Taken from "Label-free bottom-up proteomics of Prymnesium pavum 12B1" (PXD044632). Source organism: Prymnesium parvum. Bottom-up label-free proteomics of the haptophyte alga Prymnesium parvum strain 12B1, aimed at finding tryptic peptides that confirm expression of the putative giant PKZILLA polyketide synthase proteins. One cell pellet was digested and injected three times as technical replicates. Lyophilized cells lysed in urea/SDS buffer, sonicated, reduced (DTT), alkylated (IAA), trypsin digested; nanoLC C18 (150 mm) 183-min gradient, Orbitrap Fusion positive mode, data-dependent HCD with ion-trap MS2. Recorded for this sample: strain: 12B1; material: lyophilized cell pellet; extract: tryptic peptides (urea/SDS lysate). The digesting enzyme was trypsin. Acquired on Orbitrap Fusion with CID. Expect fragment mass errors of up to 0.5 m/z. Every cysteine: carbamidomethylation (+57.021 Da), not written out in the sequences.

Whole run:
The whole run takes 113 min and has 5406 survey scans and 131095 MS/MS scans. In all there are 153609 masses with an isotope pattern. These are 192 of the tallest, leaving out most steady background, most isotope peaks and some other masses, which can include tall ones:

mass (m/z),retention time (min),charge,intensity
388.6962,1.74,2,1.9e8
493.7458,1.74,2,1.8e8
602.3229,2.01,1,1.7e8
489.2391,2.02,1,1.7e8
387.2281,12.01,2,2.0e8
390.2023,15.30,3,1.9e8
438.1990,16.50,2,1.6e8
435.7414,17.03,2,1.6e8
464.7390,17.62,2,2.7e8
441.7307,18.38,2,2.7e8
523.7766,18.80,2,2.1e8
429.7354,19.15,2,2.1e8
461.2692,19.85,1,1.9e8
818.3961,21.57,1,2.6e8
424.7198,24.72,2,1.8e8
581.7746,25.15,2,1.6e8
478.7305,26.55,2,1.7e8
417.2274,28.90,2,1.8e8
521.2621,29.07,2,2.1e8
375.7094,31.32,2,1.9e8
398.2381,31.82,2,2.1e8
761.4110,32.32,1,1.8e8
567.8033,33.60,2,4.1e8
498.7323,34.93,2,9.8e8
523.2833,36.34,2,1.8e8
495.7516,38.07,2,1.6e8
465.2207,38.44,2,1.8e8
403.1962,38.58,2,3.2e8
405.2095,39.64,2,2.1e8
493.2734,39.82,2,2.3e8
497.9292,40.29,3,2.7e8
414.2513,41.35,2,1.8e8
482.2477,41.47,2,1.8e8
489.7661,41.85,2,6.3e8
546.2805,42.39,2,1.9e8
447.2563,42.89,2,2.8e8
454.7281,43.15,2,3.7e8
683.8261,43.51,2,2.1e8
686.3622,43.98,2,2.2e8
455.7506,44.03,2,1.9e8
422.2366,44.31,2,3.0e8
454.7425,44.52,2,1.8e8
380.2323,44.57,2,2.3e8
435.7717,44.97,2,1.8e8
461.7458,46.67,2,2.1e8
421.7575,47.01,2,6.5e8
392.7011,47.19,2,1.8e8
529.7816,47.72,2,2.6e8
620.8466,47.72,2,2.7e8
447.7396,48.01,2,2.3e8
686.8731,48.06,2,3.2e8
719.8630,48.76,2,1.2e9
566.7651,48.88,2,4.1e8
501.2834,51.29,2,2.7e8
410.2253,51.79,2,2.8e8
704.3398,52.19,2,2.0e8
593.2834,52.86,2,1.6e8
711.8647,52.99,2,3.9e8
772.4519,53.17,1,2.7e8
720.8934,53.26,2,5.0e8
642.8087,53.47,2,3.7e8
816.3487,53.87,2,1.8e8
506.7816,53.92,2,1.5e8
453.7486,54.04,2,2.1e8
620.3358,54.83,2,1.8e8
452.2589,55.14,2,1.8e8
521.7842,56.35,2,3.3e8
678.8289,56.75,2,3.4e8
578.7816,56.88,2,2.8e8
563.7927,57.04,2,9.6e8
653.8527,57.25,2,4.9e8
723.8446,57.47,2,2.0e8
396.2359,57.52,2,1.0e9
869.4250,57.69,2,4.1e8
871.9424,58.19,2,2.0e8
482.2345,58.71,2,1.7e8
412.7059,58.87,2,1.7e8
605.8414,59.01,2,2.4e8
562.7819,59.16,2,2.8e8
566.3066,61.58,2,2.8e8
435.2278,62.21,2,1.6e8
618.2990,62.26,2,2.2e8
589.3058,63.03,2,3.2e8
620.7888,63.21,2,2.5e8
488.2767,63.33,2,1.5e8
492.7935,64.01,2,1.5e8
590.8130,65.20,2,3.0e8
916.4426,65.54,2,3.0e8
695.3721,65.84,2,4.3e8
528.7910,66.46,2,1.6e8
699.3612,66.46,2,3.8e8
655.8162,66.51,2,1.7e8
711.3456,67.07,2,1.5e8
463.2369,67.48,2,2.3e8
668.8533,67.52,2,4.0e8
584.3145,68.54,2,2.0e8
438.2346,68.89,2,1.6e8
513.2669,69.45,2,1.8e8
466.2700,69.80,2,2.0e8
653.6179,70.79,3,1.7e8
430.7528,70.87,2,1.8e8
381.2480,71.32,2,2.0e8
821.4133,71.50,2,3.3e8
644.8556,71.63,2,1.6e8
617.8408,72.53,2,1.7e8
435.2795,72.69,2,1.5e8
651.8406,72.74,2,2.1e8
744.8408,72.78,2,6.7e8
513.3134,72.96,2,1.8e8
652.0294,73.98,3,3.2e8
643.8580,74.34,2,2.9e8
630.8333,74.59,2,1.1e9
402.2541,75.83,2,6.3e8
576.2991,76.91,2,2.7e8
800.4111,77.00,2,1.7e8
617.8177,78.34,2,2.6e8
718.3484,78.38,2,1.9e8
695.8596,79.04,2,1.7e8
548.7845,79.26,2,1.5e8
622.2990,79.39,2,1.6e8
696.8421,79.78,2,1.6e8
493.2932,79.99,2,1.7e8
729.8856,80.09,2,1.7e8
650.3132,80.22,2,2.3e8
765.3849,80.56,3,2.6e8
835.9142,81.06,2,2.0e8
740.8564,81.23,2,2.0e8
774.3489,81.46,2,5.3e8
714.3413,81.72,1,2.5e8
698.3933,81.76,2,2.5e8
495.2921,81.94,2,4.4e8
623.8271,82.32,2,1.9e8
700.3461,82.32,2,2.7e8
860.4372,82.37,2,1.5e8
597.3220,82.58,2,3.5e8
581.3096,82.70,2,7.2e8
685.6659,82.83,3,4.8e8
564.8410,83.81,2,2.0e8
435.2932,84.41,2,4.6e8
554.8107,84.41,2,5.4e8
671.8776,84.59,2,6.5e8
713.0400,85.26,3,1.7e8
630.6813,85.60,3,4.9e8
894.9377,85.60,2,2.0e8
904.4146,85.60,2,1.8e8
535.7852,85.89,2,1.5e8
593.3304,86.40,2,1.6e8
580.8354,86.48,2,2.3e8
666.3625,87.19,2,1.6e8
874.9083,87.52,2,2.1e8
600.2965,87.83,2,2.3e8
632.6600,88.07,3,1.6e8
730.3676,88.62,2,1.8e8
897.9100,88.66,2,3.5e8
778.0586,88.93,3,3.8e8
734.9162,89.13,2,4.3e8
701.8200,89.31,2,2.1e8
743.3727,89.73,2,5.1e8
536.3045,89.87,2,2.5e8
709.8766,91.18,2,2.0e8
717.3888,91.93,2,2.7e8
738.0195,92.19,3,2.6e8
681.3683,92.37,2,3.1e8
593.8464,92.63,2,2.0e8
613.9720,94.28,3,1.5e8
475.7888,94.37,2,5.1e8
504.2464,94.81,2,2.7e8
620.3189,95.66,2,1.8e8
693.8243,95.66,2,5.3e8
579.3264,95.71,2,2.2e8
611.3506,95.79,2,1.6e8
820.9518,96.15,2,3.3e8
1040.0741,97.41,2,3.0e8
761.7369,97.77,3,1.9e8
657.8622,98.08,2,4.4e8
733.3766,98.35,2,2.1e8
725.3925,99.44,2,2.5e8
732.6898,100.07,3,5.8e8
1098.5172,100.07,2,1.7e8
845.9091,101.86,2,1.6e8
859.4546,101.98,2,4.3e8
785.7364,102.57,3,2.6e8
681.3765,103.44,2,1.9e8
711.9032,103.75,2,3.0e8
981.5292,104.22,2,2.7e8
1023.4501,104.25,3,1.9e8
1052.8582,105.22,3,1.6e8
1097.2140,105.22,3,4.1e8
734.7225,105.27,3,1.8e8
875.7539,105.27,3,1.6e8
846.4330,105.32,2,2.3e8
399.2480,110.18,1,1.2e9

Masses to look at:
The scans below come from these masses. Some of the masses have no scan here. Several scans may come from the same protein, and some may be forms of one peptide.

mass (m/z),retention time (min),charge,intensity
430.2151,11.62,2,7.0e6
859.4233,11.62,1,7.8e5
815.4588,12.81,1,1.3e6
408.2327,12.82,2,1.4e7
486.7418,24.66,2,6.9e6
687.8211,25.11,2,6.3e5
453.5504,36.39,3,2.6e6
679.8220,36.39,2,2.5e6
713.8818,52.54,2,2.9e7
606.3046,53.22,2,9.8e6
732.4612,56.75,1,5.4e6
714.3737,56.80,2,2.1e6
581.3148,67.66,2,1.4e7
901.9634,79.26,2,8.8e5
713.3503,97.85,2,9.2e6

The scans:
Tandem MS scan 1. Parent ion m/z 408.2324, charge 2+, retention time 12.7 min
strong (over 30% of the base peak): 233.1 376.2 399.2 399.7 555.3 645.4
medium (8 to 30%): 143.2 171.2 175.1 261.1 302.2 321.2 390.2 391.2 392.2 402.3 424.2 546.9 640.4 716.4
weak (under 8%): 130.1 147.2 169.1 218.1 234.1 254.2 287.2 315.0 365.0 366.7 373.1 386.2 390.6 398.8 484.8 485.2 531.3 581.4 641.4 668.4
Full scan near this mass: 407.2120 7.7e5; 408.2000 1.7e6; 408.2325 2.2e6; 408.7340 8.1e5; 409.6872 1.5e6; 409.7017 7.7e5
Peak labels: {"147.2": "y1", "218.1": "y2", "402.3": "y4", "531.3": "y5", "645.4": "y6", "716.4": "y7", "171.2": "b2", "485.2": "b5", "130.1": "y1-NH3", "581.4": "b6-NH3", "143.2": "a2", "386.2": "a4", "399.2": "precursor-H2O(2+)"}
Proposed peptides:
1) VANEAIAK | confident, 99%
Source protein: P-type Ca(2+) transporter (AB1Y20_021595, A0AB34JMQ3)

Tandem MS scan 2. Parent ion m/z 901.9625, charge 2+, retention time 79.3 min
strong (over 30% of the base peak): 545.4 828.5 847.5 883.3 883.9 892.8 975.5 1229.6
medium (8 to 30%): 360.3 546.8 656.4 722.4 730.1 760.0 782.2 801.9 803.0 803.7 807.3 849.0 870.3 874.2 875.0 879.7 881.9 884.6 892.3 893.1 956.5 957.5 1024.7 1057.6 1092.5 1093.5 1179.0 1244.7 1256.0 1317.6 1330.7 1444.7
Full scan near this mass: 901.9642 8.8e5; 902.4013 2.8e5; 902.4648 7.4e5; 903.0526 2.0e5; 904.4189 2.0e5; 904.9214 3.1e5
Peak labels: {"828.5": "y8", "956.5": "y9", "1057.6": "y10", "1229.6": "y12", "1330.7": "y13", "722.4": "y14(2+)", "360.3": "b3", "847.5": "b8", "975.5": "b9", "1244.7": "b12", "1444.7": "b14", "892.8": "precursor-H2O(2+)"}
Proposed peptides:
1) VIM[+15.9949]ITGDTQPTAEAIAR | confident, 99%
Source protein: P-type Ca(2+) transporter (AB1Y20_021595, A0AB34JMQ3)

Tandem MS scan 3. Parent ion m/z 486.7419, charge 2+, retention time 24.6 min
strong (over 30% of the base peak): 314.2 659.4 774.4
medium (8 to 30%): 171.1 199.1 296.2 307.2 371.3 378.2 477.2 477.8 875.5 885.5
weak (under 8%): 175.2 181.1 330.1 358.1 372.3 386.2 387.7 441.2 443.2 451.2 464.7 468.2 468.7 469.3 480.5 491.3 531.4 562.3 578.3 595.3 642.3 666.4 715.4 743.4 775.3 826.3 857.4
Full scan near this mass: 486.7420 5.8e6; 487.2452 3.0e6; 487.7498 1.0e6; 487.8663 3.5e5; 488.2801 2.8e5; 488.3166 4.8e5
Peak labels: {"307.2": "y2", "378.2": "y3", "491.3": "y4", "562.3": "y5", "659.4": "y6", "774.4": "y7", "875.5": "y8", "199.1": "b2", "314.2": "b3", "595.3": "b6", "666.4": "b7", "826.3": "b8", "857.4": "y8-H2O", "181.1": "b2-H2O", "296.2": "b3-H2O", "171.1": "a2", "477.8": "precursor-H2O(2+)", "775.3": "y7+i"}
Proposed peptides:
1) PTDPALACK | confident, 99%
Source protein: P-type Ca(2+) transporter (AB1Y20_021595, A0AB34JMQ3)

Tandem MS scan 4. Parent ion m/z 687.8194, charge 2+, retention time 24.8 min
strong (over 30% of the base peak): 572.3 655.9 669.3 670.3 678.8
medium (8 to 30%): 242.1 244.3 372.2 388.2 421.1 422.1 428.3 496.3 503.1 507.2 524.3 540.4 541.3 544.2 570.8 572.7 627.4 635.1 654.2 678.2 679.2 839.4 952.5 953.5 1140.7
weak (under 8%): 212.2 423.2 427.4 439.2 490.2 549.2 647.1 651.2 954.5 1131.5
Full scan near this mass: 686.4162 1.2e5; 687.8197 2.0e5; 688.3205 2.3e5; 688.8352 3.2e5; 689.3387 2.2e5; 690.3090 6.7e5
Peak labels: {"244.3": "y2", "372.2": "y3", "839.4": "y7", "952.5": "y8", "1140.7": "y10", "570.8": "y10(2+)", "1131.5": "b10", "678.2": "b6-H2O", "678.8": "precursor-H2O(2+)"}
Proposed peptides:
1) SM[+15.9949]STLCGYSKPK | confident, 99%
Source protein: P-type Ca(2+) transporter (AB1Y20_021595, A0AB34JMQ3)

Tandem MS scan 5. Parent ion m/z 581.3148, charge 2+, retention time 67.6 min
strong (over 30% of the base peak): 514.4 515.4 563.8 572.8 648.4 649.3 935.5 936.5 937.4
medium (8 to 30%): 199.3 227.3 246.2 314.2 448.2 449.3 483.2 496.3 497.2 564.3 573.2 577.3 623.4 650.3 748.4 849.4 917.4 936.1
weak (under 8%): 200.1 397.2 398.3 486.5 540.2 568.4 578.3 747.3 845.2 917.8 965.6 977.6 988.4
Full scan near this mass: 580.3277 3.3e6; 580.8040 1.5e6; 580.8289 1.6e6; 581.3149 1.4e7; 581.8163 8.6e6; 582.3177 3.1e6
Peak labels: {"246.2": "y2", "448.2": "y4", "577.3": "y5", "648.4": "y6", "747.3": "y7", "935.5": "y9", "227.3": "b2", "314.2": "b3", "514.4": "b5", "917.4": "y9-H2O", "397.2": "b4-H2O", "496.3": "b5-H2O", "568.4": "b6-NH3", "199.3": "a2", "486.5": "a5", "572.8": "precursor-H2O(2+)", "578.3": "y5+i"}
Proposed peptides:
1) ILSTVAEMAAR | confident, 99%
Source protein: P-type Ca(2+) transporter (AB1Y20_021595, A0AB34JMQ3)

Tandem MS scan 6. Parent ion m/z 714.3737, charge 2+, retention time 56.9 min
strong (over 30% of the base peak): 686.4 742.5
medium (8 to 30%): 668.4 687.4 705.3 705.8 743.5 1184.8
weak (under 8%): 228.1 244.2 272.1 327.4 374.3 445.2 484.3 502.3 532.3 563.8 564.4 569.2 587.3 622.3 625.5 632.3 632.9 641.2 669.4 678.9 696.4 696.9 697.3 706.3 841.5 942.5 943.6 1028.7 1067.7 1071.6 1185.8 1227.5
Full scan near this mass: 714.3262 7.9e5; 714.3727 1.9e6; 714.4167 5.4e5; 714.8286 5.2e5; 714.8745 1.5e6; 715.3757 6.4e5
Peak labels: {"374.3": "y3", "445.2": "y4", "532.3": "y5", "742.5": "y7", "841.5": "y8", "942.5": "y9", "1071.6": "y10", "622.3": "y12(2+)", "587.3": "b6", "686.4": "b7", "569.2": "b6-H2O", "668.4": "b7-H2O", "272.1": "a3", "705.3": "precursor-H2O(2+)", "687.4": "b7+i", "743.5": "y7+i", "943.6": "y9+i"}
Proposed peptides:
1) LAN[+0.9840]GETVPLSAAQR | fairly confident, 95%
Source protein: P-type Ca(2+) transporter (AB1Y20_021595, A0AB34JMQ3)

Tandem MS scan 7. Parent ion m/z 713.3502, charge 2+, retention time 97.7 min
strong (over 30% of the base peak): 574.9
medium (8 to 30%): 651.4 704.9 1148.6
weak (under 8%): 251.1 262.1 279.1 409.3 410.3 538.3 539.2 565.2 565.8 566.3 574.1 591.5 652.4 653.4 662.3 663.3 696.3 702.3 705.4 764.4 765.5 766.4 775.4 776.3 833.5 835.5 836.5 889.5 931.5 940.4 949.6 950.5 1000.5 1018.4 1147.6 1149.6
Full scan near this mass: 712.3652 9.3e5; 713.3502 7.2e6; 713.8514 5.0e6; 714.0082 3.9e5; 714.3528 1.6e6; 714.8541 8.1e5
Peak labels: {"409.3": "y3", "538.3": "y4", "651.4": "y5", "764.4": "y6", "279.1": "b2", "662.3": "b6", "775.4": "b7", "1000.5": "b9-NH3", "251.1": "a2", "539.2": "y4+i", "663.3": "b6+i"}
Proposed peptides:
1) DYPTNAILEFSR | confident, 99%
Source protein: P-type Ca(2+) transporter (AB1Y20_021595, A0AB34JMQ3)

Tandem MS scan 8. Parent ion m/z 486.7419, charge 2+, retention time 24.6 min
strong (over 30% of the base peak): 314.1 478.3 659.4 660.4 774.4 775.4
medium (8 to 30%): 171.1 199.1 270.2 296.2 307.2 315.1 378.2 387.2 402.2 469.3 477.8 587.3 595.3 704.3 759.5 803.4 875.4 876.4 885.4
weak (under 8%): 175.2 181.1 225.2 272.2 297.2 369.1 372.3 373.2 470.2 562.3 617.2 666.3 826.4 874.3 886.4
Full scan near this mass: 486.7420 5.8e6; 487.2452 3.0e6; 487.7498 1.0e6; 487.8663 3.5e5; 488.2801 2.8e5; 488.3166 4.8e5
The same precursor as scan 3 and at about the same time. Recurring here: that scan's b7, b8, y2, y3, y5, y6, y7 and y8.
Peak labels: {"307.2": "y2", "378.2": "y3", "562.3": "y5", "659.4": "y6", "774.4": "y7", "875.4": "y8", "199.1": "b2", "314.1": "b3", "595.3": "b6", "666.3": "b7", "826.4": "b8", "181.1": "b2-H2O", "296.2": "b3-H2O", "171.1": "a2", "477.8": "precursor-H2O(2+)", "660.4": "y6+i", "775.4": "y7+i", "876.4": "y8+i"}
Proposed peptides:
1) PTDPALACK | confident, 99%
Source protein: P-type Ca(2+) transporter (AB1Y20_021595, A0AB34JMQ3)

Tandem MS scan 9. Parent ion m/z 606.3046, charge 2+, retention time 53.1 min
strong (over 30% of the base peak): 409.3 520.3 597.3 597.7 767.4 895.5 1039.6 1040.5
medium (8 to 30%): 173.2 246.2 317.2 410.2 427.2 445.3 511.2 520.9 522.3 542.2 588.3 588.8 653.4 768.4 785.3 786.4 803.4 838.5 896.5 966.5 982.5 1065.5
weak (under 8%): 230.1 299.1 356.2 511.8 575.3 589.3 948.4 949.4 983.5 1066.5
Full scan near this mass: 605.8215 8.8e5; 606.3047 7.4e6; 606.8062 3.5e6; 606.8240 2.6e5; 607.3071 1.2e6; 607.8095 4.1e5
Peak labels: {"246.2": "y2", "409.3": "y3", "522.3": "y4", "653.4": "y5", "767.4": "y6", "838.5": "y7", "895.5": "y8", "982.5": "y9", "1039.6": "y10", "520.3": "y10(2+)", "173.2": "b2", "230.1": "b3", "317.2": "b4", "445.3": "b6", "803.4": "b9", "966.5": "b10", "1065.5": "b11", "511.2": "y10-H2O(2+)", "299.1": "b4-H2O", "356.2": "b5-H2O", "427.2": "b6-H2O", "542.2": "b7-NH3", "785.3": "b9-H2O", "948.4": "b10-H2O", "597.7": "precursor-H2O(2+)", "410.2": "y3+i", "768.4": "y6+i", "896.5": "y8+i", "983.5": "y9+i", "1040.5": "y10+i", "1066.5": "b11+i"}
Proposed peptides:
1) TAGSGANMLYVK | confident, 99%
Source protein: P-type Ca(2+) transporter (AB1Y20_021595, A0AB34JMQ3)

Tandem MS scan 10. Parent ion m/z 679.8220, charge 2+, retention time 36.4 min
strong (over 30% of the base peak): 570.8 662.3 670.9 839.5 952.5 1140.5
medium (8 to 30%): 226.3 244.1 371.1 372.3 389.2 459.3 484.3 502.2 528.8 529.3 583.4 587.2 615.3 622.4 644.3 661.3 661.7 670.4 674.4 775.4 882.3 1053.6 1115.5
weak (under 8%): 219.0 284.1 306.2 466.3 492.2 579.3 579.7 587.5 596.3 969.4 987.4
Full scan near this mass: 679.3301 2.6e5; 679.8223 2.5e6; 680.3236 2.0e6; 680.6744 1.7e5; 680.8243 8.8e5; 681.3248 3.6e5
Against scan 4, the neutral mass is about 15.99 Da lighter. The peaks in common include scan 4's y2, y3, y7, y8, y10 and y10(2+). Shifted by that mass: that scan's b10 to 1115.5.
Peak labels: {"244.1": "y2", "372.3": "y3", "459.3": "y4", "622.4": "y5", "839.5": "y7", "952.5": "y8", "1053.6": "y9", "1140.5": "y10", "570.8": "y10(2+)", "219.0": "b2", "306.2": "b3", "987.4": "b9", "1115.5": "b10", "389.2": "b4-H2O", "502.2": "b5-H2O", "662.3": "b6-H2O", "882.3": "b8-H2O", "969.4": "b9-H2O", "492.2": "a5", "670.9": "precursor-H2O(2+)"}
Proposed peptides:
1) SMSTLCGYSKPK | confident, 99%
Source protein: P-type Ca(2+) transporter (AB1Y20_021595, A0AB34JMQ3)

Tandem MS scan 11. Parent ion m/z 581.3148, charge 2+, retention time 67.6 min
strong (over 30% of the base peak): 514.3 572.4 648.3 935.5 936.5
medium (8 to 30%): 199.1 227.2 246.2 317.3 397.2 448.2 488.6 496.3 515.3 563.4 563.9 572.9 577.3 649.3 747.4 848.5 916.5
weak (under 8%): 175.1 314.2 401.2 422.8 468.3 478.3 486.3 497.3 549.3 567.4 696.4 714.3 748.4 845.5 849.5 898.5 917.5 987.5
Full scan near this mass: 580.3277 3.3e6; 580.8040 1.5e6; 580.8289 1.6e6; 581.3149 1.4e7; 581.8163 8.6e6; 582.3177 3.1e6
Same precursor as scan 5 and at about the same time. The peaks in common include that scan's b3, b5, y2, y4, y5, y6, y7 and y9.
Peak labels: {"175.1": "y1", "246.2": "y2", "317.3": "y3", "448.2": "y4", "577.3": "y5", "648.3": "y6", "747.4": "y7", "848.5": "y8", "935.5": "y9", "468.3": "y9(2+)", "227.2": "b2", "314.2": "b3", "514.3": "b5", "714.3": "b7", "845.5": "b8", "916.5": "b9", "987.5": "b10", "397.2": "b4-H2O", "496.3": "b5-H2O", "567.4": "b6-H2O", "696.4": "b7-H2O", "898.5": "b9-H2O", "199.1": "a2", "486.3": "a5", "572.4": "precursor-H2O(2+)", "497.3": "b5-H2O+i", "515.3": "b5+i", "649.3": "y6+i", "748.4": "y7+i", "849.5": "y8+i", "936.5": "y9+i"}
Proposed peptides:
1) ILSTVAEMAAR | confident, 99%
Source protein: P-type Ca(2+) transporter (AB1Y20_021595, A0AB34JMQ3)

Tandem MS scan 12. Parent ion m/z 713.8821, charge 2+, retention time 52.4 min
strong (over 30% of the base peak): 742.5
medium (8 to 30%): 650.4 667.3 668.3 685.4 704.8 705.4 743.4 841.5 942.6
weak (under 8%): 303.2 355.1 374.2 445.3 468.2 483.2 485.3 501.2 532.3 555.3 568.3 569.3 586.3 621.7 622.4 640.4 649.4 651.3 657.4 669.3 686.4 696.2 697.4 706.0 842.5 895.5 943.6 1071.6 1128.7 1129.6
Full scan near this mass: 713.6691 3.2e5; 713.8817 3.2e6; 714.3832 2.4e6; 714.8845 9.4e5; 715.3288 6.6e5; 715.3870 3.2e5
Against scan 6, the neutral mass is about 0.98 Da lighter. The peaks in common include that scan's y3, y4, y5, y7, y8 and y9.
Peak labels: {"303.2": "y2", "374.2": "y3", "445.3": "y4", "532.3": "y5", "742.5": "y7", "841.5": "y8", "942.6": "y9", "1128.7": "y11", "485.3": "b5", "586.3": "b6", "685.4": "b7", "895.5": "b9", "468.2": "b5-NH3", "568.3": "b6-H2O", "569.3": "b6-NH3", "667.3": "b7-H2O", "668.3": "b7-NH3", "704.8": "precursor-H2O(2+)", "669.3": "b7-NH3+i", "686.4": "b7+i", "743.4": "y7+i", "842.5": "y8+i", "943.6": "y9+i", "1129.6": "y11+i"}
Proposed peptides:
1) LANGETVPLSAAQR | confident, 99%
Source protein: P-type Ca(2+) transporter (AB1Y20_021595, A0AB34JMQ3)

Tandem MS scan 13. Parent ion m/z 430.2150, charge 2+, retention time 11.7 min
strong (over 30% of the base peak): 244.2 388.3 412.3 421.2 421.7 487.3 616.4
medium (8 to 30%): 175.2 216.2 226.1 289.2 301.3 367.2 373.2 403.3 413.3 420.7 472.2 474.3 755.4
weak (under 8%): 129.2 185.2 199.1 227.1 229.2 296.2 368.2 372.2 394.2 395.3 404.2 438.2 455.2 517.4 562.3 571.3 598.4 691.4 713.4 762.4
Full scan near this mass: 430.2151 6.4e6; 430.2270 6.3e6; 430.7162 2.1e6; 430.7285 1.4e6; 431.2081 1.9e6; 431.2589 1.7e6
Peak labels: {"175.2": "y1", "289.2": "y2", "388.3": "y3", "487.3": "y4", "616.4": "y5", "244.2": "b2", "373.2": "b3", "472.2": "b4", "571.3": "b5", "598.4": "y5-H2O", "226.1": "b2-H2O", "455.2": "b4-NH3", "216.2": "a2", "421.2": "precursor-H2O(2+)"}
Proposed peptides:
1) NEEVVNR | confident, 99%
Source protein: P-type Ca(2+) transporter (AB1Y20_021595, A0AB34JMQ3)

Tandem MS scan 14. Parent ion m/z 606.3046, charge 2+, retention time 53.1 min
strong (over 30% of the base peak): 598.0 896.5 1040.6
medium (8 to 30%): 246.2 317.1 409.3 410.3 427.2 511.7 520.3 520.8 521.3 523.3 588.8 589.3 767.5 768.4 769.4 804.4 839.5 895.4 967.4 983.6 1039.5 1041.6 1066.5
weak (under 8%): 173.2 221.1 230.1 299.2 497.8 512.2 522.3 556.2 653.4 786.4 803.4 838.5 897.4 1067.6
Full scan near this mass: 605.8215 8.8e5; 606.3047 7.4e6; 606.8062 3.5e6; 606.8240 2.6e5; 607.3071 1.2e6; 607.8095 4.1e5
The same precursor as scan 9 and at about the same time. Shared peaks include scan 9's y3, y4, y5, y6, y7, y8, y10 and y10(2+).
Peak labels: {"246.2": "y2", "409.3": "y3", "522.3": "y4", "653.4": "y5", "767.5": "y6", "838.5": "y7", "895.4": "y8", "1039.5": "y10", "520.3": "y10(2+)", "556.2": "y11(2+)", "173.2": "b2", "230.1": "b3", "317.1": "b4", "803.4": "b9", "299.2": "b4-H2O", "427.2": "b6-H2O", "786.4": "b9-NH3"}
Proposed peptides:
1) TAGSGANMLYVK | confident, 99%
Source protein: P-type Ca(2+) transporter (AB1Y20_021595, A0AB34JMQ3)

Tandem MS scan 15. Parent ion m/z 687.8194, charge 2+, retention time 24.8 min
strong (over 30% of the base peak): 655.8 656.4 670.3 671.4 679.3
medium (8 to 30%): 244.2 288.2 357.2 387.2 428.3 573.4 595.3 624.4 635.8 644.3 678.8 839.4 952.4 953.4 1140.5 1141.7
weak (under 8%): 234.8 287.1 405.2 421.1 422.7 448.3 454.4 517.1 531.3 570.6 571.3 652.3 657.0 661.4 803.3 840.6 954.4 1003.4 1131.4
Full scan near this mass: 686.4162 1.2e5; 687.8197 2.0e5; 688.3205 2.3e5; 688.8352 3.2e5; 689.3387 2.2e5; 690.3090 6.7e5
The same precursor as scan 4 and at about the same time. Recurring here: that scan's b10, y2, y7, y8, y10 and y10(2+).
Peak labels: {"244.2": "y2", "679.3": "y6", "839.4": "y7", "952.4": "y8", "1140.5": "y10", "570.6": "y10(2+)", "644.3": "y11(2+)", "234.8": "b2", "1003.4": "b9", "1131.4": "b10", "661.4": "y6-H2O", "405.2": "b4-H2O", "678.8": "precursor-H2O(2+)", "840.6": "y7+i"}
Proposed peptides:
1) SM[+15.9949]STLCGYSKPK | confident, 99%
Source protein: P-type Ca(2+) transporter (AB1Y20_021595, A0AB34JMQ3)

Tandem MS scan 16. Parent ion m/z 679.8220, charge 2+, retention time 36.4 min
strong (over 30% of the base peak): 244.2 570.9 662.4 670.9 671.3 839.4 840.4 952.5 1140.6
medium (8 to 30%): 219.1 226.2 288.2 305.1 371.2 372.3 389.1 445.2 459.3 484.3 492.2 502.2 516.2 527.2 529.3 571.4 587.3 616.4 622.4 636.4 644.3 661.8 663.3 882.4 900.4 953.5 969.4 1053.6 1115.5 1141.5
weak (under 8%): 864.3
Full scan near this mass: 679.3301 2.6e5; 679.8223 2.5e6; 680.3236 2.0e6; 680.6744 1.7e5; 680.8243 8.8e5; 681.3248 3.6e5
The same precursor as scan 10 and at about the same time. Shared peaks include scan 10's y3, y4, y5, y7, y8, y9, y10 and y10(2+).
Peak labels: {"244.2": "y2", "372.3": "y3", "459.3": "y4", "622.4": "y5", "839.4": "y7", "952.5": "y8", "1053.6": "y9", "527.2": "y9(2+)", "1140.6": "y10", "570.9": "y10(2+)", "636.4": "y11(2+)", "219.1": "b2", "900.4": "b8", "1115.5": "b10", "226.2": "y2-H2O", "288.2": "b3-H2O", "389.1": "b4-H2O", "502.2": "b5-H2O", "882.4": "b8-H2O", "969.4": "b9-H2O", "492.2": "a5", "662.4": "b6-H2O or y6-NH3", "670.9": "precursor-H2O(2+)", "840.4": "y7+i", "953.5": "y8+i", "1141.5": "y10+i"}
Proposed peptides:
1) SMSTLCGYSKPK | confident, 99%
Source protein: P-type Ca(2+) transporter (AB1Y20_021595, A0AB34JMQ3)

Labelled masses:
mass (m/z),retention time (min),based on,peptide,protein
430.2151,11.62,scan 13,NEEVVNR,P-type Ca(2+) transporter (A0AB34JMQ3)
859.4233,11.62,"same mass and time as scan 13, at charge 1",NEEVVNR,P-type Ca(2+) transporter (A0AB34JMQ3)
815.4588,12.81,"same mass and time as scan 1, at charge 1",VANEAIAK,P-type Ca(2+) transporter (A0AB34JMQ3)
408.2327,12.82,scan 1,VANEAIAK,P-type Ca(2+) transporter (A0AB34JMQ3)
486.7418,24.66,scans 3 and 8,PTDPALACK,P-type Ca(2+) transporter (A0AB34JMQ3)
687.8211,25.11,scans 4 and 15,SM[+15.9949]STLCGYSKPK,P-type Ca(2+) transporter (A0AB34JMQ3)
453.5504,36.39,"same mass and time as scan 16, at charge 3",SMSTLCGYSKPK,P-type Ca(2+) transporter (A0AB34JMQ3)
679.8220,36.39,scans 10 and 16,SMSTLCGYSKPK,P-type Ca(2+) transporter (A0AB34JMQ3)
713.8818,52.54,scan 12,LANGETVPLSAAQR,P-type Ca(2+) transporter (A0AB34JMQ3)
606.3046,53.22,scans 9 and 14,TAGSGANMLYVK,P-type Ca(2+) transporter (A0AB34JMQ3)
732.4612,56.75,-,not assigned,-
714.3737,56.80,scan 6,LAN[+0.9840]GETVPLSAAQR,P-type Ca(2+) transporter (A0AB34JMQ3)
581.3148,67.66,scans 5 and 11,ILSTVAEMAAR,P-type Ca(2+) transporter (A0AB34JMQ3)
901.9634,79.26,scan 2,VIM[+15.9949]ITGDTQPTAEAIAR,P-type Ca(2+) transporter (A0AB34JMQ3)
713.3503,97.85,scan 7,DYPTNAILEFSR,P-type Ca(2+) transporter (A0AB34JMQ3)

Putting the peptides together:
- Scans 1, 2, 3, 4, 5, 6, 7, 8, 9, 10, 11, 12, 13, 14, 15 and 16: 9 peptides of P-type Ca(2+) transporter (AB1Y20_021595, A0AB34JMQ3). These scans cover residues 494-522, 526-537, 546-557, 572-585, 588-598, 671-687 and 695-701 of its 1084 residues.